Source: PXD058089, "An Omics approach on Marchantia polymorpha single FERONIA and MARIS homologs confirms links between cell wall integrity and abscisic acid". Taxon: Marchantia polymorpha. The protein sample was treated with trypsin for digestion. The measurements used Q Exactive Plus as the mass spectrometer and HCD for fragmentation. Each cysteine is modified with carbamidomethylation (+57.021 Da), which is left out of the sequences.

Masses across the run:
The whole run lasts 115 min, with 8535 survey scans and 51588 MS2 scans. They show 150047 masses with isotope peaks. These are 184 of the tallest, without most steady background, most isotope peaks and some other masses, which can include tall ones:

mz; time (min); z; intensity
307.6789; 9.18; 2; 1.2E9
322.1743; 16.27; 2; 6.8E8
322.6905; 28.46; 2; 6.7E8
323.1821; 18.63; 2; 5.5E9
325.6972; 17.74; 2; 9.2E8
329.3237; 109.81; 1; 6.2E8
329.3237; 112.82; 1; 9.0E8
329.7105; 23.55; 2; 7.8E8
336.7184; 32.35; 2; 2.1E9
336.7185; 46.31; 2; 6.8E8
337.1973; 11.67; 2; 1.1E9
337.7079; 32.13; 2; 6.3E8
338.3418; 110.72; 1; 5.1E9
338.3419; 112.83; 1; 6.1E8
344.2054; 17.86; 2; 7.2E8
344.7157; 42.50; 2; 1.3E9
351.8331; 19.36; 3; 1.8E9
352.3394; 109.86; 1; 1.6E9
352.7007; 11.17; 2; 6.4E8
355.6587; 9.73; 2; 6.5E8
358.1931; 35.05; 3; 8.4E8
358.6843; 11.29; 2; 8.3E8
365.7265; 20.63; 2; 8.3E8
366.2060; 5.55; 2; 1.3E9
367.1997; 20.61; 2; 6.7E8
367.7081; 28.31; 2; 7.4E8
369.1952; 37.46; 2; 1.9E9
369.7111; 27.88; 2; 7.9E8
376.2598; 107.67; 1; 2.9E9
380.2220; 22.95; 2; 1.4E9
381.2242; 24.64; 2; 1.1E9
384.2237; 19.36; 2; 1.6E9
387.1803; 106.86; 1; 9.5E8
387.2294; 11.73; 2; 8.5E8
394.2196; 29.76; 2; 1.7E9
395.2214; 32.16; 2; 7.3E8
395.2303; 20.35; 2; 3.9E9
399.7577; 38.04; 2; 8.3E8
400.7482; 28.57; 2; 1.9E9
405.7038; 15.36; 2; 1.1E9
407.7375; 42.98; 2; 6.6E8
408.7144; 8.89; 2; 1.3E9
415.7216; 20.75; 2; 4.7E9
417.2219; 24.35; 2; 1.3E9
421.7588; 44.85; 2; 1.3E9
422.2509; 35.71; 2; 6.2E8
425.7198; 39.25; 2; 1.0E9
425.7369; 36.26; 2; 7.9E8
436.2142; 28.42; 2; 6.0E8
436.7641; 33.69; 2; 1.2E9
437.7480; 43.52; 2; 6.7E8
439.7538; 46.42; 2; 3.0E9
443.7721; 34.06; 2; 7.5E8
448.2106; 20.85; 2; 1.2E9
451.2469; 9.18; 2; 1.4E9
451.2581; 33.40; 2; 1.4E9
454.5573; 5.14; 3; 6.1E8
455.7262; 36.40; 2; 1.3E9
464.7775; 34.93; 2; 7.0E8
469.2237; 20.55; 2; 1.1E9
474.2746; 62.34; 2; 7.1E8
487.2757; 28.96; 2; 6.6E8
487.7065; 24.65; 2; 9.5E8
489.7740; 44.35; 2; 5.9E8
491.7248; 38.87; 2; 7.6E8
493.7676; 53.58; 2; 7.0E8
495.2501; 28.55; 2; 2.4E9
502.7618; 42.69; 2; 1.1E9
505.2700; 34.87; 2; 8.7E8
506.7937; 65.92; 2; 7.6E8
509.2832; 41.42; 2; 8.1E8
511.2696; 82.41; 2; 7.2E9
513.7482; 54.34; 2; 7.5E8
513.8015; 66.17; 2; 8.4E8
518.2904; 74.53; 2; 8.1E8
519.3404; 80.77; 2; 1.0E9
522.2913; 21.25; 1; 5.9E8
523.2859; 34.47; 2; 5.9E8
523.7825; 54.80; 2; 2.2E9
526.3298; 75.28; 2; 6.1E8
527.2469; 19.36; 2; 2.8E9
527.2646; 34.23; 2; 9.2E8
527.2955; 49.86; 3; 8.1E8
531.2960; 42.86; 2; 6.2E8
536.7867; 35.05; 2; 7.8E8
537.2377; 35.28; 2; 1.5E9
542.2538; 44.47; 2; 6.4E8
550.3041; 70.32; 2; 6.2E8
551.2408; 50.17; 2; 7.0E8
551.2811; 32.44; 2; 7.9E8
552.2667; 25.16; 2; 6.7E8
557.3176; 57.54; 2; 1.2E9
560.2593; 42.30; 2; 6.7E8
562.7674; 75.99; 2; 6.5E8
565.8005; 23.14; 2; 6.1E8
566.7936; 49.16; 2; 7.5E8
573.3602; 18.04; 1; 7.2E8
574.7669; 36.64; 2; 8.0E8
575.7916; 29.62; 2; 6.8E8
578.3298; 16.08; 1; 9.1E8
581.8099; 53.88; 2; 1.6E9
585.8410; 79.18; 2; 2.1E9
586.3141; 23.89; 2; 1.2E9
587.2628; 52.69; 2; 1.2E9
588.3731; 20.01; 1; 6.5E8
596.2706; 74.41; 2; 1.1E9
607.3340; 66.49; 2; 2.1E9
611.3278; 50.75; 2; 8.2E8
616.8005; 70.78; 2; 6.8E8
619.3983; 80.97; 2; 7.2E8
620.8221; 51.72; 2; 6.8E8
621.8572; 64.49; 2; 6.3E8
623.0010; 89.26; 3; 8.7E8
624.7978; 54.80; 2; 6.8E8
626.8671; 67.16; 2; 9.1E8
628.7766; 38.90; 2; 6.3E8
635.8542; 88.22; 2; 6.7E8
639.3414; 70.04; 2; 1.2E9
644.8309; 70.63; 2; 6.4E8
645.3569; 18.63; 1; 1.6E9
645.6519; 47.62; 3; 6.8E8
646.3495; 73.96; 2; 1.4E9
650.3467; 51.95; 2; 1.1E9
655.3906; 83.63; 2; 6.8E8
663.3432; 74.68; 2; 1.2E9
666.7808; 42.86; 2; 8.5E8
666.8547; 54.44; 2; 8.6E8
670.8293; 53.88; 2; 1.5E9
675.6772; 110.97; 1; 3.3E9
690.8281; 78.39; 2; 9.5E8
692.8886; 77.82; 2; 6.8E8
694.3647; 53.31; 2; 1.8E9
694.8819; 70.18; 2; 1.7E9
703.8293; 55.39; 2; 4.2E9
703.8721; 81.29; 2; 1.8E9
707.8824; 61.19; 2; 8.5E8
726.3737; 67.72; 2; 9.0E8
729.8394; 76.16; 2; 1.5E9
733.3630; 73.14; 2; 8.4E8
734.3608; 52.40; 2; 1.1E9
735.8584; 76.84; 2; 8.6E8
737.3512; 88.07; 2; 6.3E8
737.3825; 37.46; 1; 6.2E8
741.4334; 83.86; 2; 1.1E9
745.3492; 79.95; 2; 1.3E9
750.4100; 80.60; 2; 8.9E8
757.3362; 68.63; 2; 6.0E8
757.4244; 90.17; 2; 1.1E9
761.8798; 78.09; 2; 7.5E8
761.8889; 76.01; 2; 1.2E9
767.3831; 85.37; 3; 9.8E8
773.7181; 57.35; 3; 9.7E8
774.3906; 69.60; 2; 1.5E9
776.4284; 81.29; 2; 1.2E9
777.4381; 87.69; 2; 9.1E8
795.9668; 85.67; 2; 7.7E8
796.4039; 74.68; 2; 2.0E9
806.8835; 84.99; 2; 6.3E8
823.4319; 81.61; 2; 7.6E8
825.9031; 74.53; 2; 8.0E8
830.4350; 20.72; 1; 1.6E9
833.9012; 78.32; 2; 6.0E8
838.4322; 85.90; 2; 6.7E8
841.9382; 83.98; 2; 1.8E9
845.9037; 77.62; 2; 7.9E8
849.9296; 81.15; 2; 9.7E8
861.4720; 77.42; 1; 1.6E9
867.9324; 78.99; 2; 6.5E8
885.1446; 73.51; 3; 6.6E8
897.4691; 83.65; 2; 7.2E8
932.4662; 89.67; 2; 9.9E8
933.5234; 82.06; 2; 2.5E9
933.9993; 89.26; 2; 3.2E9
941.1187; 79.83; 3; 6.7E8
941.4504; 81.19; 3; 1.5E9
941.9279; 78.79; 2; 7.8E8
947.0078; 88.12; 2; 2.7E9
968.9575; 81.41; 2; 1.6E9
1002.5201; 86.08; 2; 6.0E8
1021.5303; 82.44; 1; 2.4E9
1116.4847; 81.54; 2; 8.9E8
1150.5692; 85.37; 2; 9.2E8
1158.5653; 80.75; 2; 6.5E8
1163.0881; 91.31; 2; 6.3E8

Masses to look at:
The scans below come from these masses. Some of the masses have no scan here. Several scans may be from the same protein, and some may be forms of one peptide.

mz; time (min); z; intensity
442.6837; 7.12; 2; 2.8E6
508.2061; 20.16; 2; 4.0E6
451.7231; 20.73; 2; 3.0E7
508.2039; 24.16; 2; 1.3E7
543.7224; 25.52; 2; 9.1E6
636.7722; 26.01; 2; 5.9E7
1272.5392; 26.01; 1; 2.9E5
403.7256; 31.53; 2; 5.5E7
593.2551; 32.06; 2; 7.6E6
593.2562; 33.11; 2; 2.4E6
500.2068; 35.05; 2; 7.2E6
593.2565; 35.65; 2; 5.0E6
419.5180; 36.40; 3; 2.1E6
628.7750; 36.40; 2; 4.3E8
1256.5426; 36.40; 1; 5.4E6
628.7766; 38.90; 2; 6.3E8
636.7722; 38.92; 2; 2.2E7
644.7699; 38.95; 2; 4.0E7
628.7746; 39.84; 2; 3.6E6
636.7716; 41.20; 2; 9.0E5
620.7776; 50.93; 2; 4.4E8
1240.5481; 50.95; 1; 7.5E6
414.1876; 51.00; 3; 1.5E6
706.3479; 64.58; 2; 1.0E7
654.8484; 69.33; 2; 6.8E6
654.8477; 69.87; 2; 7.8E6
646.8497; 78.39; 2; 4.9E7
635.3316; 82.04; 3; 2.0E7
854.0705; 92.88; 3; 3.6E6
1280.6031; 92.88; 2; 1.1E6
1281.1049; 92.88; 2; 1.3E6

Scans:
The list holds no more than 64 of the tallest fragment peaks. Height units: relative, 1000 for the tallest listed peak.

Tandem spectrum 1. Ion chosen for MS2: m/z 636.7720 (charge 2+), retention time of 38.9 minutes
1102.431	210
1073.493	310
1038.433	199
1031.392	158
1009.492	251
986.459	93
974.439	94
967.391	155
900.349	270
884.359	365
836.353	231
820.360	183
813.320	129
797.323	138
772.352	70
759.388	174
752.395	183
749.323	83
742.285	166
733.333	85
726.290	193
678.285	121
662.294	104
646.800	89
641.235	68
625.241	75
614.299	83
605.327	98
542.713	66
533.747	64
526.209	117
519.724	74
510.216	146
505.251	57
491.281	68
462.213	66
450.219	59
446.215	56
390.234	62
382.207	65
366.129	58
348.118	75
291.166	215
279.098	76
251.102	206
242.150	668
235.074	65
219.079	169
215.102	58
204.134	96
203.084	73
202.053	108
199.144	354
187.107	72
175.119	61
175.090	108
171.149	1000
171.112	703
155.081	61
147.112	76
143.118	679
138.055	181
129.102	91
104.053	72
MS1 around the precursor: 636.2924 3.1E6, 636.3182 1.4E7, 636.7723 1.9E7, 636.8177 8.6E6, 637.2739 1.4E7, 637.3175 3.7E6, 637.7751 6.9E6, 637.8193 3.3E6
Peaks accounted for: y1 = 175.119, y4 = 510.216, y5 = 625.241, y6 = 726.290, y7 = 797.323, y8 = 884.359, y9 = 1031.392, y10 = 1102.431, b2 = 171.112, b3 = 242.150, b10 = 967.391, y4-CH4SO = 446.215, y6-CH4SO = 662.294, y7-CH4SO = 733.333, y8-CH4SO = 820.360, y10-CH4SO = 1038.433, y10-H2O 2+ = 542.713, a2 = 143.118, imm(M) = 104.053
Peptide candidates:
1) AVAM[+15.9949]SATDGM[+15.9949]MR [uncertain, 40%]
2) AVAM[+15.9949]SATDGMM[+15.9949]R [uncertain, 40%]
3) AVAMSATDGM[+15.9949]M[+15.9949]R [outside chance, 20%]
From: ATP synthase subunit beta, chloroplastic (atpB, P06284)
Likely interfering peptide: VVSSM[+15.9949]FNTVSGK, charge 2, m/z 636.32; its peaks: y1 = 147.112, b2 = 199.144, y2 = 204.134, y3 = 291.166, y4 = 390.234, y5 = 491.281, y6 = 605.327, y7 = 752.395, y9 = 986.459, y10 = 1073.493

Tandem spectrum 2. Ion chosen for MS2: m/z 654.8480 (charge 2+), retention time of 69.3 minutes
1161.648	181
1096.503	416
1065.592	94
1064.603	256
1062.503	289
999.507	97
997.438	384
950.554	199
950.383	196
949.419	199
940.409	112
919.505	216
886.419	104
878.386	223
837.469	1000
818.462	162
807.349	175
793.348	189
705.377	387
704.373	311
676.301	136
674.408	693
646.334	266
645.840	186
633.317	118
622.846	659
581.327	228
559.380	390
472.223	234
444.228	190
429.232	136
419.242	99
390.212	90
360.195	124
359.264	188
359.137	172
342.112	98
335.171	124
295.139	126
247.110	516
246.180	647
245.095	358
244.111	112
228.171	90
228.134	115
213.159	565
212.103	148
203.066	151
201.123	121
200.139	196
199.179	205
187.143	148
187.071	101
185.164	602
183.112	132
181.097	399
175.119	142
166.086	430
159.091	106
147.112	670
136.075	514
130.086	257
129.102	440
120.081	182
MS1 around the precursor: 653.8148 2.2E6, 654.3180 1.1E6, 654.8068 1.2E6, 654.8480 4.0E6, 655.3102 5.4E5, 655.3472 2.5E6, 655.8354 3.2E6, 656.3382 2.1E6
Peaks accounted for: y1 = 147.112, y2 = 246.180, y3 = 359.264, y5 = 559.380, y6 = 674.408, y7 = 837.469, y7 2+ = 419.242, y8 = 950.554, y9 = 1064.603, y10 = 1161.648, y10 2+ = 581.327, b2 = 245.095, b3 = 359.137, b4 = 472.223, y1-H2O = 129.102, y1-NH3 = 130.086, y2-H2O = 228.171, b2-CH4SO = 181.097, b3-CH4SO = 295.139, b3-NH3 = 342.112, b9-CH4SO = 999.507, a4 = 444.228, precursor-CH4SO 2+ = 622.846, precursor-H2O 2+ = 645.840, precursor-NH3 2+ = 646.334, internal N[+0.9840]SLI = 429.232, imm(Y) = 136.075
Peptide candidates:
1) M[+15.9949]PNIYN[+0.9840]SLIVK [secure, 99%]
From: ATP synthase subunit beta, chloroplastic (atpB, P06284)

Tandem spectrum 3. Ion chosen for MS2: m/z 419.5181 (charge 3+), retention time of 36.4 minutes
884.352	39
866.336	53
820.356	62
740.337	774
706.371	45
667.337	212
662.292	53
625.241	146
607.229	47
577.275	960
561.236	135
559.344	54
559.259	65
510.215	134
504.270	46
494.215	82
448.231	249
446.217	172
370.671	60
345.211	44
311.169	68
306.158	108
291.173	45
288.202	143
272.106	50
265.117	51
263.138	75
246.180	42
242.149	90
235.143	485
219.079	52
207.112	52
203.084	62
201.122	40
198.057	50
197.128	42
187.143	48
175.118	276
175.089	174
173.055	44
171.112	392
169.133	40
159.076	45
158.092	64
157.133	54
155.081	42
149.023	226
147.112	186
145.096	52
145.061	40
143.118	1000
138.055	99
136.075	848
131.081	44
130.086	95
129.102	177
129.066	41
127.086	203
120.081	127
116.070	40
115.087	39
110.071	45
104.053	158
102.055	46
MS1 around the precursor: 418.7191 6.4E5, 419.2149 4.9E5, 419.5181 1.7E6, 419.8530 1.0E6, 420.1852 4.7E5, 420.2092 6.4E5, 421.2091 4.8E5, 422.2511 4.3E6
Peaks accounted for: y1 = 175.118, y2 = 306.158, y4 = 510.215, y5 = 625.241, y8 = 884.352, b2 = 171.112, b3 = 242.149, y1-NH3 = 158.092, y4-CH4SO = 446.217, y5-H2O = 607.229, y6-CH4SO = 662.292, y8-CH4SO = 820.356, a2 = 143.118, imm(M) = 104.053
Peptide candidates:
1) AVAMSATDGM[+15.9949]MR [probable, 90%]
2) AVAMSATDGMM[+15.9949]R [outside chance, 10%]
From: ATP synthase subunit beta, chloroplastic (atpB, P06284)

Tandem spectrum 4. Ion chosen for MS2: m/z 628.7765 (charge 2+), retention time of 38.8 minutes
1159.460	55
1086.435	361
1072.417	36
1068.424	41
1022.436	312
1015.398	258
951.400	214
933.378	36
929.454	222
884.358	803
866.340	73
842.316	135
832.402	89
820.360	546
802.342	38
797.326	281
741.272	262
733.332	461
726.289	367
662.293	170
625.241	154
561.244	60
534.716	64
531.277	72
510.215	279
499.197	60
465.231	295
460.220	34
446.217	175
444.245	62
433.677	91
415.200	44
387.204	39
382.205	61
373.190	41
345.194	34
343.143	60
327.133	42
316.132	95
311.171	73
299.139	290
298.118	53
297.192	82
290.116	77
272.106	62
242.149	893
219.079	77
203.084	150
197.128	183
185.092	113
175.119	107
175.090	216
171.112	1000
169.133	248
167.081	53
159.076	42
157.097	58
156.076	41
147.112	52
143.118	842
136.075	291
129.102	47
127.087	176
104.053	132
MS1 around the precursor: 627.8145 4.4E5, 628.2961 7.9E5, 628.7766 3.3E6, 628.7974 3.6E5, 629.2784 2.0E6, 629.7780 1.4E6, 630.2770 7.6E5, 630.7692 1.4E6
Same neutral mass as scan 3, in a different charge state, but 2 min later. The peaks in common include that scan's b2, b3, y1, y4, y5 and y8.
Peaks accounted for: y1 = 175.119, y4 = 510.215, y5 = 625.241, y6 = 726.289, y7 = 797.326, y8 = 884.358, y9 = 1015.398, y10 = 1086.435, b2 = 171.112, b3 = 242.149, b4 = 373.190, b5 = 460.220, y4-CH4SO = 446.217, y5-CH4SO = 561.244, y6-CH4SO = 662.293, y8-CH4SO = 820.360, y8-H2O = 866.340, y8-H2O 2+ = 433.677, y9-CH4SO = 951.400, y9-H2O 2+ = 499.197, y10-CH4SO = 1022.436, y10-H2O = 1068.424, y10-H2O 2+ = 534.716, b10-H2O = 933.378, a2 = 143.118, a4 = 345.194, internal SA = 159.076, internal AM-CO = 175.090, internal AM = 203.084, internal MS = 219.079, internal AMS-H2O = 272.106, internal AMS = 290.116, imm(M) = 104.053
Peptide candidates:
1) AVAMSATDGM[+15.9949]MR [uncertain, 60%]
2) AVAMSATDGMM[+15.9949]R [outside chance, 35%]
From: ATP synthase subunit beta, chloroplastic (atpB, P06284)
Likely interfering peptide: YYPVSDSPAEK, charge 2, m/z 628.30; its peaks: y1 = 147.112, b2 = 327.133, y4 = 444.245, y5 = 531.277, y7 = 733.332, y8 = 832.402, y9 = 929.454

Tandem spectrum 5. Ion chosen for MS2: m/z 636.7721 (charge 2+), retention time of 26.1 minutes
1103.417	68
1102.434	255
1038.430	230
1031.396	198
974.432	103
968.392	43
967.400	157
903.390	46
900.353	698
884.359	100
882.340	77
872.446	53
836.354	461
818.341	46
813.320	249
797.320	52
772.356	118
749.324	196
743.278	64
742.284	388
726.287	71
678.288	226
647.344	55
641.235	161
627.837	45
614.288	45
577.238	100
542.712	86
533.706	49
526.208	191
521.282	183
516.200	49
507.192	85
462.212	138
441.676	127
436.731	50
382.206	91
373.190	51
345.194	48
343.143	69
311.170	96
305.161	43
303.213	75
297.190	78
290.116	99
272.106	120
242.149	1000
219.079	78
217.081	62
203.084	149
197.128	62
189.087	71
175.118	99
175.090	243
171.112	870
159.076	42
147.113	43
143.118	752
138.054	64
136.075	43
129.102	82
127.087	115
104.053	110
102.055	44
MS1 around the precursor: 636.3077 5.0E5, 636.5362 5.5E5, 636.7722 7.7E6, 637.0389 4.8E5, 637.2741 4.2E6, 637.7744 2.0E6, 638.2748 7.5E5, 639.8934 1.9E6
Compared with scan 3, this peptide measures about 16.00 Da heavier. Shared peaks include scan 3's b2, b3 and y1. Shifted by that mass: scan 3's y4 to 526.208, y5 to 641.235, y8 to 900.353.
Peaks accounted for: y1 = 175.118, y4 = 526.208, y5 = 641.235, y6 = 742.284, y7 = 813.320, y8 = 900.353, y9 = 1031.396, y9 2+ = 516.200, y10 = 1102.434, b2 = 171.112, b3 = 242.149, b4 = 373.190, y4-CH4SO = 462.212, y5-CH4SO = 577.238, y6-CH4SO = 678.288, y7-CH4SO = 749.324, y8-CH4SO = 836.354, y8-H2O = 882.340, y8-H2O 2+ = 441.676, y9-CH4SO = 967.400, y9-H2O 2+ = 507.192, y10-CH4SO = 1038.430, y10-H2O 2+ = 542.712, a2 = 143.118, a4 = 345.194, internal SA = 159.076, internal AM-CO = 175.090, internal TD-CO = 189.087, internal AM = 203.084, internal TD = 217.081, internal MS = 219.079, internal AMS-H2O = 272.106, internal AMS = 290.116, imm(M) = 104.053
Peptide candidates:
1) AVAMSATDGM[+15.9949]M[+15.9949]R [secure, 99%]
From: ATP synthase subunit beta, chloroplastic (atpB, P06284)

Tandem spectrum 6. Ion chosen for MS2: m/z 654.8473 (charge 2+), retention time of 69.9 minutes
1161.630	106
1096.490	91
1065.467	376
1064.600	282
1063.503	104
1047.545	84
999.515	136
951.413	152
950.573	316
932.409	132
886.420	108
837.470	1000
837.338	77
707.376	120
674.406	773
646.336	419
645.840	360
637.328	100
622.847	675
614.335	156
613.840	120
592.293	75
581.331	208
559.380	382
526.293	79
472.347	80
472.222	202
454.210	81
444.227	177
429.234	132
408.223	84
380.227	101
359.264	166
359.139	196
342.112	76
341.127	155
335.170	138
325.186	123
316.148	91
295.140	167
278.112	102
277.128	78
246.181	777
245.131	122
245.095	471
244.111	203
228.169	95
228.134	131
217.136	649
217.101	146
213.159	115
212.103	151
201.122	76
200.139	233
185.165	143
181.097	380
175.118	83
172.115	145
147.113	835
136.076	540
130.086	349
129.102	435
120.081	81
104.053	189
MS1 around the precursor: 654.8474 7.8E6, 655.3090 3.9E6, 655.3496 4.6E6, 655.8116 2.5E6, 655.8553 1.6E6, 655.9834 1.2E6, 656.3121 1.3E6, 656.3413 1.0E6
Same precursor as scan 2. Shared peaks include that scan's y1, y2, y3, y5, y6, y7, y9 and y10 2+.
Peaks accounted for: y1 = 147.113, y2 = 246.181, y3 = 359.264, y4 = 472.347, y5 = 559.380, y6 = 674.406, y7 = 837.470, y9 = 1064.600, y10 2+ = 581.331, b2 = 245.095, b3 = 359.139, b4 = 472.222, b7 = 837.338, b9 = 1063.503, y1-H2O = 129.102, y1-NH3 = 130.086, y2-H2O = 228.169, b2-CH4SO = 181.097, b3-CH4SO = 295.140, b3-H2O = 341.127, b3-NH3 = 342.112, b4-CH4SO = 408.223, b4-H2O = 454.210, b8-H2O = 932.409, b9-CH4SO = 999.515, a2 = 217.101, a4 = 444.227, precursor-CH4SO 2+ = 622.847, precursor-H2O 2+ = 645.840, precursor-NH3 2+ = 646.336, internal IV-CO = 185.165, internal NI-CO = 200.139, internal SL = 201.122, internal PN = 212.103, internal IV = 213.159, internal NI = 228.134, internal N[+0.9840]SL = 316.148, internal PNI = 325.186, internal N[+0.9840]SLI = 429.234, imm(M) = 104.053, imm(Y) = 136.076
Peptide candidates:
1) M[+15.9949]PNIYN[+0.9840]SLIVK [secure, 99%]
From: ATP synthase subunit beta, chloroplastic (atpB, P06284)

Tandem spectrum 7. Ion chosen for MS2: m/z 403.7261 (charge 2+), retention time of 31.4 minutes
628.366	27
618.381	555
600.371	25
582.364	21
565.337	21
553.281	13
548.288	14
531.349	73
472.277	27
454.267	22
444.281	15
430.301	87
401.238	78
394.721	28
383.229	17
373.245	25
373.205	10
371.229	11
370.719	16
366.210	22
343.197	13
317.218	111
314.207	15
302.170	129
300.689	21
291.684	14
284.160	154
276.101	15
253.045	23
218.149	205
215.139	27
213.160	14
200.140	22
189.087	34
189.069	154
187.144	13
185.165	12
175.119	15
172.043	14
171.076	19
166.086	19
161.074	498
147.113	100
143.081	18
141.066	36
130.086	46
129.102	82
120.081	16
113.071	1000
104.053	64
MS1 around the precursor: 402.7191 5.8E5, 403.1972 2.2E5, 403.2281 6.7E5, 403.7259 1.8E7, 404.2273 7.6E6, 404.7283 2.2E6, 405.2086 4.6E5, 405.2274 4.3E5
Peaks accounted for: y1 = 147.113, y2 = 218.149, y3 = 317.218, y4 = 430.301, y5 = 531.349, y6 = 618.381, b2 = 189.069, b3 = 276.101, y1-H2O = 129.102, y1-NH3 = 130.086, y2-H2O = 200.140, y6-H2O = 600.371, y6-H2O 2+ = 300.689, y7-H2O 2+ = 366.210, a2 = 161.074, precursor-H2O 2+ = 394.721, internal ST-H2O = 171.076, internal LV-CO = 185.165, internal TL-CO = 187.144, internal ST = 189.087, internal LV = 213.160, internal TL = 215.139, internal STL-H2O = 284.160, internal STL = 302.170, internal TLV = 314.207, internal STLV = 401.238, imm(M) = 104.053
Peptide candidates:
1) GMSTLVAK [secure, 99%]
From: ATP synthase subunit beta, chloroplastic (atpB, P06284)

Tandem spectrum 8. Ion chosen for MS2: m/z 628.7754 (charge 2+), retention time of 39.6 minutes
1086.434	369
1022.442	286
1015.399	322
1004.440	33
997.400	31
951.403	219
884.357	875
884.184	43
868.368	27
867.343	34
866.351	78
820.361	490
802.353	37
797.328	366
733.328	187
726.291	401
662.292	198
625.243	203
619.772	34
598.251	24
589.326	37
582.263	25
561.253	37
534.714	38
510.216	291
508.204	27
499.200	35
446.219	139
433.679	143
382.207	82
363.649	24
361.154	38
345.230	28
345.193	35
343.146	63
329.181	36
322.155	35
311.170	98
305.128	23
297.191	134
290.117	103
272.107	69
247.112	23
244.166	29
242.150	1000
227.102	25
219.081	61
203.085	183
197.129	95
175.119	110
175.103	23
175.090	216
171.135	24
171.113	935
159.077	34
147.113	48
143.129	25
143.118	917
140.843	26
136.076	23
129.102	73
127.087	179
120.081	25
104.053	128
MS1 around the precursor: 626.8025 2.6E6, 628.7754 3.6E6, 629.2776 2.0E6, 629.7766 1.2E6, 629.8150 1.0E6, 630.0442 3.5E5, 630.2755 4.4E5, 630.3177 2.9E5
The same neutral mass as scan 3, in a different charge state, but 3 min later. A modification may sit on another residue here, which would move the fragments between the two sites. The peaks in common include scan 3's b2, b3, y1, y4, y5 and y8.
Peaks accounted for: y1 = 175.119, y2 = 322.155, y4 = 510.216, y5 = 625.243, y6 = 726.291, y6 2+ = 363.649, y7 = 797.328, y8 = 884.357, y9 = 1015.399, y9 2+ = 508.204, y10 = 1086.434, b2 = 171.113, b3 = 242.150, y2-NH3 = 305.128, y4-CH4SO = 446.219, y6-CH4SO = 662.292, y7-CH4SO = 733.328, y8-CH4SO = 820.361, y8-H2O = 866.351, y8-H2O 2+ = 433.679, y9-CH4SO = 951.403, y9-H2O 2+ = 499.200, y10-CH4SO = 1022.442, y10-H2O 2+ = 534.714, a2 = 143.118, precursor-H2O 2+ = 619.772, internal SA = 159.077, internal AM-CO = 175.090, internal AM = 203.085, internal MS = 219.081, internal AMS-H2O = 272.107, internal AMS = 290.117, internal AMSA = 361.154, imm(M) = 104.053
Peptide candidates:
1) AVAMSATDGMM[+15.9949]R [secure, 98%]
From: ATP synthase subunit beta, chloroplastic (atpB, P06284)

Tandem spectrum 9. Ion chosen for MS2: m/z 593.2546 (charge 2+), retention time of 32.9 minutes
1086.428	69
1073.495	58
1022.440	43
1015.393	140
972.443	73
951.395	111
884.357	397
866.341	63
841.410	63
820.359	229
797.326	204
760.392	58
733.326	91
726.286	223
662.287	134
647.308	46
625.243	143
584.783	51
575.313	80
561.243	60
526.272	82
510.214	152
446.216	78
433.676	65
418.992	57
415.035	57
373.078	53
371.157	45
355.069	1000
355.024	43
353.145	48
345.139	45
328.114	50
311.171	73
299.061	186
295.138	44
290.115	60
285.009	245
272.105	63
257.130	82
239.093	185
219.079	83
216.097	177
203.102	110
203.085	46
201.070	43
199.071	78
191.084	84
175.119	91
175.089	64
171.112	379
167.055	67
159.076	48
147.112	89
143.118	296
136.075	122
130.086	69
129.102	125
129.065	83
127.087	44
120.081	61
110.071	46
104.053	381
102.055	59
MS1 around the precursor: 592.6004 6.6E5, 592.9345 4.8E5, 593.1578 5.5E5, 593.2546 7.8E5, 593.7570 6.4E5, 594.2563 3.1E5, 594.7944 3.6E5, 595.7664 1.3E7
Compared with scan 3, this peptide measures about 71.04 Da lighter. Recurring here: scan 3's y1, y4, y5 and y8. Moved by the same mass: that scan's b3 to 171.112 (b2 here).
Peaks accounted for: y1 = 175.119, y4 = 510.214, y5 = 625.243, y6 = 726.286, y7 = 797.326, y8 = 884.357, y9 = 1015.393, y10 = 1086.428, b2 = 171.112, b8 = 733.326, y4-CH4SO = 446.216, y5-CH4SO = 561.243, y6-CH4SO = 662.287, y8-CH4SO = 820.359, y8-H2O = 866.341, y8-H2O 2+ = 433.676, y9-CH4SO = 951.395, y10-CH4SO = 1022.440, a2 = 143.118, internal AMS-H2O = 272.105, internal AMS = 290.115, internal ATDG = 345.139, imm(M) = 104.053
Peptide candidates:
1) VAMSATDGMM[+15.9949]R [uncertain, 50%]
2) VAMSATDGM[+15.9949]MR [uncertain, 45%]
From: ATP synthase subunit beta, chloroplastic (atpB, P06284)

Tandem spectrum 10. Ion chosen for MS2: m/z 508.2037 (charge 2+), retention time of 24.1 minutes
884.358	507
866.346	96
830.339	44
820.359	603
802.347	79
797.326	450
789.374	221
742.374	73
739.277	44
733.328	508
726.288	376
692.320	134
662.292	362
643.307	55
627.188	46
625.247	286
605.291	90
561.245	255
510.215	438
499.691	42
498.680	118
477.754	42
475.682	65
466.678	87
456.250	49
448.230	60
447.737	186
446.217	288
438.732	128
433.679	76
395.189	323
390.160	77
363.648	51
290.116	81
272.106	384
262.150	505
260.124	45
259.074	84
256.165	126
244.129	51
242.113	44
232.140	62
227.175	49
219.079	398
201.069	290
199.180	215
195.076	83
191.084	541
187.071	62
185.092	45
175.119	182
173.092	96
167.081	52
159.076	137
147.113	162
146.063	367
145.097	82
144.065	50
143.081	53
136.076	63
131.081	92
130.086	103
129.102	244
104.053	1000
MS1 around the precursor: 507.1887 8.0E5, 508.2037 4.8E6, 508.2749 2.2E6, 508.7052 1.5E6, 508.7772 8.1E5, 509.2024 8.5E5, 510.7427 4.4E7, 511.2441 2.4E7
Against scan 3, the neutral mass is about 241.14 Da lighter. Recurring here: that scan's y1, y4, y5 and y8.
Peaks accounted for: y1 = 175.119, y4 = 510.215, y5 = 625.247, y6 = 726.288, y6 2+ = 363.648, y7 = 797.326, y8 = 884.358, b2 = 219.079, b3 = 290.116, y4-CH4SO = 446.217, y5-CH4SO = 561.245, y6-CH4SO = 662.292, y7-CH4SO = 733.328, y7-H2O 2+ = 390.160, y8-CH4SO = 820.359, y8-H2O = 866.346, y8-H2O 2+ = 433.679, b2-H2O = 201.069, b3-H2O = 272.106, a2 = 191.084, precursor-NH3 2+ = 499.691, internal SA-CO = 131.081, internal AT-CO = 145.097, internal SA = 159.076, internal AT = 173.092, internal SAT-H2O = 242.113, internal SAT = 260.124, imm(M) = 104.053
Peptide candidates:
1) MSATDGMM[+15.9949]R [uncertain, 55%]
2) MSATDGM[+15.9949]MR [uncertain, 45%]
From: ATP synthase subunit beta, chloroplastic (atpB, P06284)

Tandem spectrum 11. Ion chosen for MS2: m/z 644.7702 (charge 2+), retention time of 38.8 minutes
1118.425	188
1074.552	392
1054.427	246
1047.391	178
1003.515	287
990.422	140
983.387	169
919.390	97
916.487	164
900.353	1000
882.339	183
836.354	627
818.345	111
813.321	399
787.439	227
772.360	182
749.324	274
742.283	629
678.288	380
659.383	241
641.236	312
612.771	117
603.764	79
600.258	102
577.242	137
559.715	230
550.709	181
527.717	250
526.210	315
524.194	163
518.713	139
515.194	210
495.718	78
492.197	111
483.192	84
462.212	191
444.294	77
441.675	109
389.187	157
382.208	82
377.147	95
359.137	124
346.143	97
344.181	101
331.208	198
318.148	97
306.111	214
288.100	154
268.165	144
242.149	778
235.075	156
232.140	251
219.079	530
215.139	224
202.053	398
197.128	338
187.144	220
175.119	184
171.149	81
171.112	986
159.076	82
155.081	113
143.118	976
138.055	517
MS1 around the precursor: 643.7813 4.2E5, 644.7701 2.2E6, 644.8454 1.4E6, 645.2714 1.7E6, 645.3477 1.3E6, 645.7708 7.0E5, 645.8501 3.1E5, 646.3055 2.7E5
Against scan 5, this peptide measures about 16.00 Da heavier. Shared peaks include scan 5's b2, b3, y1, y4, y5, y6, y7 and y8. Moved by the same mass, divided by the ion's charge: scan 5's b4 to 389.187, y9 to 1047.391, y9 2+ to 524.194, y10 to 1118.425.
Peaks accounted for: y1 = 175.119, y4 = 526.210, y5 = 641.236, y6 = 742.283, y7 = 813.321, y8 = 900.353, y9 = 1047.391, y9 2+ = 524.194, y10 = 1118.425, y10 2+ = 559.715, b2 = 171.112, b3 = 242.149, b4 = 389.187, b10 = 983.387, y8-H2O = 882.339, y8-H2O 2+ = 441.675, y9-CH4SO 2+ = 492.197, y9-H2O 2+ = 515.194, y10-CH4SO = 1054.427, y10-CH4SO 2+ = 527.717, y10-H2O 2+ = 550.709, a2 = 143.118, precursor-CH4SO 2+ = 612.771, internal SA = 159.076, internal AM[+15.9949] = 219.079, internal M[+15.9949]S = 235.075, internal AM[+15.9949]S-H2O = 288.100, internal AM[+15.9949]S = 306.111, internal VAM[+15.9949] = 318.148, internal AM[+15.9949]SA = 377.147
Peptide candidates:
1) AVAM[+15.9949]SATDGM[+31.9898]MR [uncertain, 50%]
2) AVAM[+15.9949]SATDGMM[+31.9898]R [outside chance, 35%]
From: ATP synthase subunit beta, chloroplastic (atpB, P06284)

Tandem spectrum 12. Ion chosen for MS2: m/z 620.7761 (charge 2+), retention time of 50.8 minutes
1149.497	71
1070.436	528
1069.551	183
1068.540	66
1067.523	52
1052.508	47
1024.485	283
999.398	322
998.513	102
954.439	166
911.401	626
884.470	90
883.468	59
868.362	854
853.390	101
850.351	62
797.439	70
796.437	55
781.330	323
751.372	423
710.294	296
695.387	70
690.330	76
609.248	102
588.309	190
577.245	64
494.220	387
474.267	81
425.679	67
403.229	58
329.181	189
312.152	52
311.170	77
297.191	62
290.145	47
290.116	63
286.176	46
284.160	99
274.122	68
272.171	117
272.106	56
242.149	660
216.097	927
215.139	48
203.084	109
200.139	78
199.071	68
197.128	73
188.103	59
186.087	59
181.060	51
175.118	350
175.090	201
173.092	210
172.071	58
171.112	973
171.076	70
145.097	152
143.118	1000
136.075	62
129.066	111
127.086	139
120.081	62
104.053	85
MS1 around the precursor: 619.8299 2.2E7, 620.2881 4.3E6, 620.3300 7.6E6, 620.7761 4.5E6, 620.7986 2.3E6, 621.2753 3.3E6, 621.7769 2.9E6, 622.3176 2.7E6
Against scan 3, the neutral mass is about 15.99 Da lighter. Shared peaks include scan 3's b2, b3 and y1. Shifted by that mass: scan 3's y4 to 494.220, y5 to 609.248, y8 to 868.362.
Peaks accounted for: y1 = 175.118, y4 = 494.220, y5 = 609.248, y6 = 710.294, y7 = 781.330, y8 = 868.362, y9 = 999.398, y10 = 1070.436, b2 = 171.112, b3 = 242.149, y8-H2O = 850.351, y8-H2O 2+ = 425.679, a2 = 143.118, internal AT-CO = 145.097, internal AT = 173.092, internal AM-CO = 175.090, internal AM = 203.084, internal AMS-H2O = 272.106, internal AMS = 290.116, imm(M) = 104.053
Peptide candidates:
1) AVAMSATDGMMR [secure, 99%]
From: ATP synthase subunit beta, chloroplastic (atpB, P06284)

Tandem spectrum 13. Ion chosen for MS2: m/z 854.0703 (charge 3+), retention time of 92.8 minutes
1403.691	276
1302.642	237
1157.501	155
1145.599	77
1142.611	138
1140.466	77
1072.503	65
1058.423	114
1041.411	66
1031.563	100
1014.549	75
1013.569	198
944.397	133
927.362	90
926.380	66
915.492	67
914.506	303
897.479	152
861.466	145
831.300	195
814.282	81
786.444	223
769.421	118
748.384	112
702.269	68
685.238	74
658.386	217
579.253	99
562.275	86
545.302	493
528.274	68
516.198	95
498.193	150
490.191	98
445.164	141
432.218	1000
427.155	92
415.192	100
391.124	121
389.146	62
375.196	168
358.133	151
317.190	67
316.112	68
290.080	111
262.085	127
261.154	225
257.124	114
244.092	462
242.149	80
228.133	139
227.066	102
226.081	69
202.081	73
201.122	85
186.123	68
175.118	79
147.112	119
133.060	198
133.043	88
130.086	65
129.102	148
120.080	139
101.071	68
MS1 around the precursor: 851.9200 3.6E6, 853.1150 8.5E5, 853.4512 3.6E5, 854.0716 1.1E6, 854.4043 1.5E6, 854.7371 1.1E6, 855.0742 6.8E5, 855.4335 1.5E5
Peaks accounted for: y1 = 147.112, y2 = 261.154, y3 = 375.196, y4 = 432.218, y5 = 545.302, y6 = 658.386, y7 = 786.444, y8 = 914.506, y9 = 1013.569, y10 = 1142.611, y11 = 1302.642, y12 = 1403.691, b2 = 244.092, b3 = 358.133, b4 = 445.164, b5 = 516.198, b7 = 702.269, b8 = 831.300, b9 = 944.397, b10 = 1058.423, b11 = 1157.501, y1-H2O = 129.102, y1-NH3 = 130.086, y4-NH3 = 415.192, y5-NH3 = 528.274, y7-NH3 = 769.421, y8-NH3 = 897.479, b2-H2O = 226.081, b2-NH3 = 227.066, b4-H2O = 427.155, b5-H2O = 498.193, b7-NH3 = 685.238, b8-NH3 = 814.282, b9-H2O = 926.380, b9-NH3 = 927.362, b10-NH3 = 1041.411, b11-NH3 = 1140.466, internal VT = 201.122, internal NS = 202.081, internal IN = 228.133, internal QL = 242.149, internal QQ = 257.124, internal TC = 262.085, internal CE = 290.080, internal GEE = 316.112, internal CEV = 389.146, internal TCE = 391.124, internal VTCE = 490.191, imm(Q) = 101.071, imm(C(cam)) = 133.043
Peptide candidates:
1) DQNSAGEEINVTCEVQQLLGNNK [secure, 99%]
From: ATP synthase subunit beta, chloroplastic (atpB, P06284)

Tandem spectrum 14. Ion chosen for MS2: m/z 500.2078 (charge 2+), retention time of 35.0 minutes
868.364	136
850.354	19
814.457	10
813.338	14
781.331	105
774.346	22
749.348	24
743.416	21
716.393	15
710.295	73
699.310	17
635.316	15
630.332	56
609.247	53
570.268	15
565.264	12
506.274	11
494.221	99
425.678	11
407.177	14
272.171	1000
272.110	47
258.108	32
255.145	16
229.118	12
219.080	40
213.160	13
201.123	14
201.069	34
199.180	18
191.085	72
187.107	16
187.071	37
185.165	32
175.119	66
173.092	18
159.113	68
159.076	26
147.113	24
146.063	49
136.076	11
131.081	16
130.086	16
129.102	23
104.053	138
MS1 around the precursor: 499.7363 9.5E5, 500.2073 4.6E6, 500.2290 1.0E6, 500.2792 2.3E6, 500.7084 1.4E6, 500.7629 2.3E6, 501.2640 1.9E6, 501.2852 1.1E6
Against scan 12, the neutral mass is about 241.14 Da lighter. Recurring here: that scan's y1, y4, y5, y6, y7 and y8.
Peaks accounted for: y1 = 175.119, y4 = 494.221, y5 = 609.247, y6 = 710.295, y7 = 781.331, y8 = 868.364, b2 = 219.080, y8-H2O = 850.354, y8-H2O 2+ = 425.678, b2-H2O = 201.069, a2 = 191.085, imm(M) = 104.053
Peptide candidates:
1) MSATDGMMR [secure, 99%]
From: ATP synthase subunit beta, chloroplastic (atpB, P06284)
Likely interfering peptide: DAALGNGGLGR, charge 2, m/z 500.76; its peaks: b2 = 187.071, b3 = 258.108, y7 = 630.332, y8 = 743.416, y9 = 814.457

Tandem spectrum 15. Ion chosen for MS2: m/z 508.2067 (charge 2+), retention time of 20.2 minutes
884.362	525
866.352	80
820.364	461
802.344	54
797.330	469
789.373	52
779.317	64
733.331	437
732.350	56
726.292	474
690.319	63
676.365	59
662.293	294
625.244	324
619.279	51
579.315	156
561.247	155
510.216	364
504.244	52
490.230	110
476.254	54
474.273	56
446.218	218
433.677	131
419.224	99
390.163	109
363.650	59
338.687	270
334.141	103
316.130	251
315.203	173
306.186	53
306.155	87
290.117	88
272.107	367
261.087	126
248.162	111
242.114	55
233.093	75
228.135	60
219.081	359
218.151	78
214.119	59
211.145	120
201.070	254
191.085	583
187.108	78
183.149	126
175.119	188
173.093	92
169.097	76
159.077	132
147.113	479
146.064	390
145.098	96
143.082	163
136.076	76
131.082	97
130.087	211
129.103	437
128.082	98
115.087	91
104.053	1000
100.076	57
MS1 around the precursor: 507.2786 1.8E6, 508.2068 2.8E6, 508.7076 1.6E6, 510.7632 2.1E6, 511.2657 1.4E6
Compared with scan 14, this peptide measures about 16.00 Da heavier. The peaks in common include scan 14's b2 and y1. Shifted by that mass: scan 14's y4 to 510.216, y5 to 625.244, y6 to 726.292, y7 to 797.330, y8 to 884.362.
Peaks accounted for: y1 = 175.119, y4 = 510.216, y5 = 625.244, y6 = 726.292, y6 2+ = 363.650, y7 = 797.330, y8 = 884.362, b2 = 219.081, b3 = 290.117, y4-CH4SO = 446.218, y5-CH4SO = 561.247, y6-CH4SO = 662.293, y7-CH4SO = 733.331, y7-H2O = 779.317, y7-H2O 2+ = 390.163, y8-CH4SO = 820.364, y8-H2O = 866.352, y8-H2O 2+ = 433.677, b2-H2O = 201.070, b3-H2O = 272.107, a2 = 191.085, internal SA-CO = 131.082, internal AT-CO = 145.098, internal SA = 159.077, internal AT = 173.093, imm(M) = 104.053
Peptide candidates:
1) MSATDGM[+15.9949]MR [uncertain, 60%]
2) MSATDGMM[+15.9949]R [outside chance, 30%]
From: ATP synthase subunit beta, chloroplastic (atpB, P06284)

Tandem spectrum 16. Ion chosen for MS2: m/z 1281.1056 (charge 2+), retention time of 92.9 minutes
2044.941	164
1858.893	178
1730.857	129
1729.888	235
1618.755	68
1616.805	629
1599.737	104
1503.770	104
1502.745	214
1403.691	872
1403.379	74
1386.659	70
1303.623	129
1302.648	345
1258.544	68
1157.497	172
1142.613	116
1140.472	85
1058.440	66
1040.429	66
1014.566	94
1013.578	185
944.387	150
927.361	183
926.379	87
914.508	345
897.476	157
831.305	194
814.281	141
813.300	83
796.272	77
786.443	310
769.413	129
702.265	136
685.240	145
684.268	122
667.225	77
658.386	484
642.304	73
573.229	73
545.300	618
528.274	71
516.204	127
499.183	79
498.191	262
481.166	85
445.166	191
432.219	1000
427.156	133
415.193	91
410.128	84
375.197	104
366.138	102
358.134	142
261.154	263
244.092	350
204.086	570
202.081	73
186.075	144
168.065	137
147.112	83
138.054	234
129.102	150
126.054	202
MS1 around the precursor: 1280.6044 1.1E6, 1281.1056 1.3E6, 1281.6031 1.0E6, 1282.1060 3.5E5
Peaks accounted for: y1 = 147.112, y2 = 261.154, y3 = 375.197, y4 = 432.219, y5 = 545.300, y6 = 658.386, y7 = 786.443, y8 = 914.508, y9 = 1013.578, y10 = 1142.613, y11 = 1302.648, y12 = 1403.691, y13 = 1502.745, y14 = 1616.805, y15 = 1729.888, b2 = 244.092, b3 = 358.134, b4 = 445.166, b5 = 516.204, b6 = 573.229, b7 = 702.265, b8 = 831.305, b9 = 944.387, b10 = 1058.440, b11 = 1157.497, b12 = 1258.544, y1-H2O = 129.102, y4-NH3 = 415.193, y5-NH3 = 528.274, y7-NH3 = 769.413, y8-NH3 = 897.476, y12-NH3 = 1386.659, b4-H2O = 427.156, b5-H2O = 498.191, b5-NH3 = 499.183, b7-H2O = 684.268, b7-NH3 = 685.240, b8-H2O = 813.300, b8-NH3 = 814.281, b9-H2O = 926.379, b9-NH3 = 927.361, b10-H2O = 1040.429, b11-NH3 = 1140.472, internal NS = 202.081
Peptide candidates:
1) DQNSAGEEINVTCEVQQLLGNNK selected as M+1 [secure, 99%]
From: ATP synthase subunit beta, chloroplastic (atpB, P06284)

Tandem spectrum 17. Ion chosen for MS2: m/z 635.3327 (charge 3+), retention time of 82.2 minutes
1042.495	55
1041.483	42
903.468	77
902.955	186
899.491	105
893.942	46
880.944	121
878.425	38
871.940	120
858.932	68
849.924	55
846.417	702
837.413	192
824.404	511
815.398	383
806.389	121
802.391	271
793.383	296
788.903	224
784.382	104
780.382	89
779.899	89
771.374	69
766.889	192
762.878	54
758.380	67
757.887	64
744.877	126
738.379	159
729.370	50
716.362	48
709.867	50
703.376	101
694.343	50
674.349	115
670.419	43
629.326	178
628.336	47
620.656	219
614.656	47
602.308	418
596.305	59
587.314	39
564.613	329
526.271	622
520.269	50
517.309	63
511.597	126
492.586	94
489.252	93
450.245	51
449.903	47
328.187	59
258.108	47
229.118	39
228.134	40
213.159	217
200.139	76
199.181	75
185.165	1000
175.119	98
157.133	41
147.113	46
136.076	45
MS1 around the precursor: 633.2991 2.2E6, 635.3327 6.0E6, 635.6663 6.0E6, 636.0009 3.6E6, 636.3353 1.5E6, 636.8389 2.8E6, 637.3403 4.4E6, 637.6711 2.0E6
Peaks accounted for: nothing assigned
Peptide candidates: no peptide assigned

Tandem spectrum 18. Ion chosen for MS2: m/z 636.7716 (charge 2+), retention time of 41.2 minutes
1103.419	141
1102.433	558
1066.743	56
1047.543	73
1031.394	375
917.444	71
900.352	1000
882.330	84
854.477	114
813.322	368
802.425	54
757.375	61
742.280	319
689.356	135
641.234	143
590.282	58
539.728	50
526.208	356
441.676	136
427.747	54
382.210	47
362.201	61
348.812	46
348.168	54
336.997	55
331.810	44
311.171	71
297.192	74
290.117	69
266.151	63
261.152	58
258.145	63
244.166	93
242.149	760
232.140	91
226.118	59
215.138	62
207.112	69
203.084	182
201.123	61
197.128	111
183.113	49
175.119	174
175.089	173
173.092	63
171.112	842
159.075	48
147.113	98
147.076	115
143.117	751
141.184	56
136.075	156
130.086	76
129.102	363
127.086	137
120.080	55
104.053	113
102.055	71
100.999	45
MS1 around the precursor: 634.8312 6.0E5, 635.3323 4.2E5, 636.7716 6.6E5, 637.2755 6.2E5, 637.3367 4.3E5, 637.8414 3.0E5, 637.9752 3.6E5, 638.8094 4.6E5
Same precursor as scan 5, but 15 min later. Recurring here: scan 5's y1, y4, y5, y6, y7, y8, y9 and y10.
Peaks accounted for: y1 = 175.119, y4 = 526.208, y5 = 641.234, y6 = 742.280, y7 = 813.322, y8 = 900.352, y9 = 1031.394, y10 = 1102.433, b2 = 171.112, b3 = 242.149, y8-H2O = 882.330, y8-H2O 2+ = 441.676, a2 = 143.117, internal SA = 159.075, internal AT = 173.092, internal AM-CO = 175.089, internal AM = 203.084, internal AMS = 290.117, imm(M) = 104.053
Peptide candidates:
1) AVAMSATDGM[+15.9949]M[+15.9949]R [secure, 99%]
From: ATP synthase subunit beta, chloroplastic (atpB, P06284)

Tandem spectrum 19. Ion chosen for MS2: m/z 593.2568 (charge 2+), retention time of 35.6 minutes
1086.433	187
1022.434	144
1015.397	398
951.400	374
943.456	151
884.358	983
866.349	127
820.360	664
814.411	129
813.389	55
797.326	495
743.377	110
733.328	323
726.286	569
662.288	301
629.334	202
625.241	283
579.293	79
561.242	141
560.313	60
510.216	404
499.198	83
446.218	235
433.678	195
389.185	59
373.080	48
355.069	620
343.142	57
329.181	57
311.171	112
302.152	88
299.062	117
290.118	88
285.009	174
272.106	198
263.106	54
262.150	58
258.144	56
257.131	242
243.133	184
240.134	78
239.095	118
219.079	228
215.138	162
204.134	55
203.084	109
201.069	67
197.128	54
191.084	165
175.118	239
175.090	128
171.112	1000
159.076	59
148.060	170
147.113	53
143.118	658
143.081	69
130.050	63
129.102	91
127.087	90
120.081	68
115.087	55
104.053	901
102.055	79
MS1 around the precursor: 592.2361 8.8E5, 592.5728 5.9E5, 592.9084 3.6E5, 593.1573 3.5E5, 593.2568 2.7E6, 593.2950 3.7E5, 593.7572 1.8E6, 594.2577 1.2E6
Against scan 3, the neutral mass is about 71.03 Da lighter. Shared peaks include that scan's y1, y4, y5 and y8. Moved by the same mass: scan 3's b3 to 171.112 (b2 here).
Peaks accounted for: y1 = 175.118, y4 = 510.216, y5 = 625.241, y6 = 726.286, y7 = 797.326, y8 = 884.358, y9 = 1015.397, y10 = 1086.433, b2 = 171.112, b3 = 302.152, b4 = 389.185, y4-CH4SO = 446.218, y5-CH4SO = 561.242, y6-CH4SO = 662.288, y7-CH4SO = 733.328, y8-CH4SO = 820.360, y8-H2O = 866.349, y8-H2O 2+ = 433.678, y9-CH4SO = 951.400, y9-H2O 2+ = 499.198, y10-CH4SO = 1022.434, a2 = 143.118, internal SA = 159.076, internal AM-CO = 175.090, internal MS-CO = 191.084, internal MS-H2O = 201.069, internal AM = 203.084, internal MS = 219.079, internal AMS-H2O = 272.106, internal AMS = 290.118, imm(M) = 104.053
Peptide candidates:
1) VAMSATDGMM[+15.9949]R [uncertain, 55%]
2) VAMSATDGM[+15.9949]MR [uncertain, 40%]
From: ATP synthase subunit beta, chloroplastic (atpB, P06284)

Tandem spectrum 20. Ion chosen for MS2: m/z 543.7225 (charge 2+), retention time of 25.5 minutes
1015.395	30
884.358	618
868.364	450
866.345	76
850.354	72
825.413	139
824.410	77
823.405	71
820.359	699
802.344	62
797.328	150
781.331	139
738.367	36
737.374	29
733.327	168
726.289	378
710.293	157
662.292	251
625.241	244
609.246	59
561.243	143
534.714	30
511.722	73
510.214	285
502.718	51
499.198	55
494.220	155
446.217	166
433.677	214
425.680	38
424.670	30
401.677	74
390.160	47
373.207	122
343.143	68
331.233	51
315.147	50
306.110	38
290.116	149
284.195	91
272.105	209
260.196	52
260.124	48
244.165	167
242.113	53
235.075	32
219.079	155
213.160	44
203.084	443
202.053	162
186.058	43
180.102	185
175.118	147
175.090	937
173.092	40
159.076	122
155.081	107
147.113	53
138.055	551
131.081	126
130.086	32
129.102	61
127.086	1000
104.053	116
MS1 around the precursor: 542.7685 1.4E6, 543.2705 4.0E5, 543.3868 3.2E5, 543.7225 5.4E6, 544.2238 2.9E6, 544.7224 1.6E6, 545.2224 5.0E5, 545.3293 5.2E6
Relative to scan 3, the neutral mass is about 170.10 Da lighter. Recurring here: that scan's y1, y4, y5 and y8.
Peaks accounted for: y1 = 175.118, y4 = 510.214, y5 = 625.241, y6 = 726.289, y7 = 797.328, y8 = 884.358, y9 = 1015.395, b2 = 203.084, b3 = 290.116, y4-CH4SO = 446.217, y5-CH4SO = 561.243, y6-CH4SO = 662.292, y7-CH4SO = 733.327, y7-H2O 2+ = 390.160, y8-CH4SO = 820.359, y8-H2O = 866.345, y8-H2O 2+ = 433.677, y9-H2O 2+ = 499.198, b3-H2O = 272.105, b4-H2O = 343.143, a2 = 175.090, precursor-CH4SO 2+ = 511.722, precursor-H2O 2+ = 534.714, internal SAT-H2O = 242.113, internal SAT = 260.124, imm(M) = 104.053
Peptide candidates:
1) AMSATDGM[+15.9949]MR [uncertain, 50%]
2) AMSATDGMM[+15.9949]R [uncertain, 45%]
From: ATP synthase subunit beta, chloroplastic (atpB, P06284)

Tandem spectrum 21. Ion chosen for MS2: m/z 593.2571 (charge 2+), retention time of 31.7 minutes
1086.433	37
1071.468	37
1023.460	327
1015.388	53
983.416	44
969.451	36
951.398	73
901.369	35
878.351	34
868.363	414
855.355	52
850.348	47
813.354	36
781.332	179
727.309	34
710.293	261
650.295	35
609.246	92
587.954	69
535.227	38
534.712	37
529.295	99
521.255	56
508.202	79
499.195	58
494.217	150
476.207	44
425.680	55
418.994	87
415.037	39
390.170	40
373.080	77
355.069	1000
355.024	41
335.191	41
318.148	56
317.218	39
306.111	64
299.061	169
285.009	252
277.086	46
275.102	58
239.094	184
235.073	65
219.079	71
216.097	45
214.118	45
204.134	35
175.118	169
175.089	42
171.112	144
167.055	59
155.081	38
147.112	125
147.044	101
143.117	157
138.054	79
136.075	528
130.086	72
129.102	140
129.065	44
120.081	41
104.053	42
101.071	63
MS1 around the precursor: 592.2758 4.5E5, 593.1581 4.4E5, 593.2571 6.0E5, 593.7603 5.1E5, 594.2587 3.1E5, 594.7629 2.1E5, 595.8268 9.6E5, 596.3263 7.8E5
Relative to scan 8, this peptide measures about 71.04 Da lighter. Shared peaks include scan 8's y1, y9, y9 2+ and y10. Shifted by that mass: scan 8's b3 to 171.112 (b2 here).
Peaks accounted for: y1 = 175.118, y4 = 494.217, y5 = 609.246, y6 = 710.293, y7 = 781.332, y8 = 868.363, y9 = 1015.388, y9 2+ = 508.202, y10 = 1086.433, b2 = 171.112, b3 = 318.148, y4-H2O = 476.207, y8-H2O = 850.348, y8-H2O 2+ = 425.680, y9-CH4SO = 951.398, y9-H2O 2+ = 499.195, y10-H2O 2+ = 534.712, a2 = 143.117, internal AM[+15.9949]S = 306.111, imm(M) = 104.053
Peptide candidates:
1) VAM[+15.9949]SATDGMMR [secure, 99%]
From: ATP synthase subunit beta, chloroplastic (atpB, P06284)

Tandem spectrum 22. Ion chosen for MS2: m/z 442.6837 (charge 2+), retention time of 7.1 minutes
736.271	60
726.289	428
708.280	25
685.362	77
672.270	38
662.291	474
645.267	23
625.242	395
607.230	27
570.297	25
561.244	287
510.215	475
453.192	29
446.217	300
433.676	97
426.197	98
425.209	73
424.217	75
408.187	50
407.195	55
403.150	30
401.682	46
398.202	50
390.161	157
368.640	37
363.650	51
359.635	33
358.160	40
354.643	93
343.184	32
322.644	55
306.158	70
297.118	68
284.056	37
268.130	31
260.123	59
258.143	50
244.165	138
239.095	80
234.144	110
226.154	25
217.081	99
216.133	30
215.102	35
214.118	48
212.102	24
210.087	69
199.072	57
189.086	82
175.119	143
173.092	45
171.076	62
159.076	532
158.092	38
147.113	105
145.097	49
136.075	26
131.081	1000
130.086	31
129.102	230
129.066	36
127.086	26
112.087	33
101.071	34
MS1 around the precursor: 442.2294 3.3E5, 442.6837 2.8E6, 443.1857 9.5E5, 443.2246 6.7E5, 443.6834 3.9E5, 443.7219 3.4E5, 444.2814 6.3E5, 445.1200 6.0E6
Against scan 3, the neutral mass is about 372.18 Da lighter. Shared peaks include that scan's y1, y2, y4 and y5.
Peaks accounted for: y1 = 175.119, y2 = 306.158, y3 = 453.192, y4 = 510.215, y5 = 625.242, y6 = 726.289, y6 2+ = 363.650, b2 = 159.076, b3 = 260.123, y1-NH3 = 158.092, y4-CH4SO = 446.217, y5-CH4SO = 561.244, y5-H2O = 607.230, y6-CH4SO = 662.291, y6-H2O = 708.280, y6-H2O 2+ = 354.643, y7-H2O 2+ = 390.161, a2 = 131.081, precursor-H2O 2+ = 433.676, internal AT-CO = 145.097, internal AT = 173.092, internal TD-CO = 189.086, internal TD-H2O = 199.072, internal TD = 217.081, imm(R-NH3) = 112.087
Peptide candidates:
1) SATDGM[+15.9949]MR [probable, 90%]
2) SATDGMM[+15.9949]R [outside chance, 5%]
From: ATP synthase subunit beta, chloroplastic (atpB, P06284)

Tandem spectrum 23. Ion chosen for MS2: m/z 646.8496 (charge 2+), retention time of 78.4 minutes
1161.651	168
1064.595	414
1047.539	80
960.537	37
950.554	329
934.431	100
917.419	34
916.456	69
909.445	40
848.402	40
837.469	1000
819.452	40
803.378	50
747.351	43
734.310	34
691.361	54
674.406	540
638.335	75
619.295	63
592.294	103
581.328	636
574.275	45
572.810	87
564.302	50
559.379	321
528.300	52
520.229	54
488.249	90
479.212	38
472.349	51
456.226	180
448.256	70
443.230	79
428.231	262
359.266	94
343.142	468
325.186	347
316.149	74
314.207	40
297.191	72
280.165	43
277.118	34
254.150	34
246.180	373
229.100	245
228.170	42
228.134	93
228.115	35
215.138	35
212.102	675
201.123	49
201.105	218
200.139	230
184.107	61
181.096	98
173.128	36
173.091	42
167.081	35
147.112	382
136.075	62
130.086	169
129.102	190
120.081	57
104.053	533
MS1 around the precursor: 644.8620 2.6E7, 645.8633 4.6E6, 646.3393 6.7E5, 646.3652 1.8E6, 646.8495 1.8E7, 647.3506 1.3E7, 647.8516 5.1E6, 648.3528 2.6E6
Against scan 6, this peptide measures about 16.00 Da lighter. Shared peaks include scan 6's y2, y3, y4, y5, y6, y7, y9 and y10 2+. Shifted by that mass: scan 6's b2 to 229.100, b3 to 343.142, b4 to 456.226.
Peaks accounted for: y1 = 147.112, y2 = 246.180, y3 = 359.266, y4 = 472.349, y5 = 559.379, y6 = 674.406, y7 = 837.469, y8 = 950.554, y9 = 1064.595, y10 = 1161.651, y10 2+ = 581.328, b2 = 229.100, b3 = 343.142, b4 = 456.226, b5 = 619.295, b6 = 734.310, b8 = 934.431, y1-H2O = 129.102, y1-NH3 = 130.086, y2-H2O = 228.170, y7-H2O = 819.452, y10-NH3 2+ = 572.810, a2 = 201.105, a4 = 428.231, precursor-NH3 2+ = 638.335, internal SL-CO = 173.128, internal PN-CO = 184.107, internal NI-CO = 200.139, internal SL = 201.123, internal PN = 212.102, internal NI = 228.134, internal SLI = 314.207, internal N[+0.9840]SL = 316.149, internal PNI = 325.186, internal IYN[+0.9840]S = 479.212, internal PNIY = 488.249, imm(M) = 104.053, imm(Y) = 136.075
Peptide candidates:
1) MPNIYN[+0.9840]SLIVK [secure, 99%]
From: ATP synthase subunit beta, chloroplastic (atpB, P06284)

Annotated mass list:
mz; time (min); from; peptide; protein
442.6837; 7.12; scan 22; SATDGM[+15.9949]MR (site uncertain); atpB
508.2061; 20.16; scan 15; MSATDGM[+15.9949]MR (site uncertain); atpB
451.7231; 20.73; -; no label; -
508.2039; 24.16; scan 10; MSATDGMM[+15.9949]R (site uncertain); atpB
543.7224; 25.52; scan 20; AMSATDGM[+15.9949]MR (site uncertain); atpB
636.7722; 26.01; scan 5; AVAMSATDGM[+15.9949]M[+15.9949]R; atpB
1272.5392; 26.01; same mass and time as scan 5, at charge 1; AVAMSATDGM[+15.9949]M[+15.9949]R; atpB
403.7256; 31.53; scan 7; GMSTLVAK; atpB
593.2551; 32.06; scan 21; VAM[+15.9949]SATDGMMR; atpB
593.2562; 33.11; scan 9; VAMSATDGMM[+15.9949]R (site uncertain); atpB
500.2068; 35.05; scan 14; MSATDGMMR; atpB
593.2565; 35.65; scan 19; VAMSATDGMM[+15.9949]R (site uncertain); atpB
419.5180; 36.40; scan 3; AVAMSATDGM[+15.9949]MR (site uncertain); atpB
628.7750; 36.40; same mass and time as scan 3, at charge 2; AVAMSATDGM[+15.9949]MR (site uncertain); atpB
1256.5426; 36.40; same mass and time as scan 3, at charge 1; AVAMSATDGM[+15.9949]MR (site uncertain); atpB
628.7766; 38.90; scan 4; AVAMSATDGM[+15.9949]MR (site uncertain); atpB
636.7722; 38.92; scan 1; AVAM[+15.9949]SATDGM[+15.9949]MR (site uncertain); atpB
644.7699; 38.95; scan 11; AVAM[+15.9949]SATDGM[+31.9898]MR (site uncertain); atpB
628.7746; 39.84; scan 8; AVAMSATDGMM[+15.9949]R; atpB
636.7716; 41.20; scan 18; AVAMSATDGM[+15.9949]M[+15.9949]R; atpB
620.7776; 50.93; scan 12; AVAMSATDGMMR; atpB
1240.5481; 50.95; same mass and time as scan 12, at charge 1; AVAMSATDGMMR; atpB
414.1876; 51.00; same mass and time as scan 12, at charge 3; AVAMSATDGMMR; atpB
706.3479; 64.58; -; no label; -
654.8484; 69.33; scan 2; M[+15.9949]PNIYN[+0.9840]SLIVK; atpB
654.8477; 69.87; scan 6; M[+15.9949]PNIYN[+0.9840]SLIVK; atpB
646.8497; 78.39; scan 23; MPNIYN[+0.9840]SLIVK; atpB
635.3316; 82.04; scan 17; no label; -
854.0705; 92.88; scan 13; DQNSAGEEINVTCEVQQLLGNNK; atpB
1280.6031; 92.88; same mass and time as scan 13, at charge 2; DQNSAGEEINVTCEVQQLLGNNK; atpB
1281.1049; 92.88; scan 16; DQNSAGEEINVTCEVQQLLGNNK selected as M+1; atpB

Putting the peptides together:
- Scans 1, 2, 3, 4, 5, 6, 7, 8, 9, 10, 11, 12, 13, 14, 15, 16, 18, 19, 20, 21, 22 and 23: 8 peptides of ATP synthase subunit beta, chloroplastic (atpB, P06284). These scans cover residues 9-16, 38-71 and 74-85 of its 492 residues.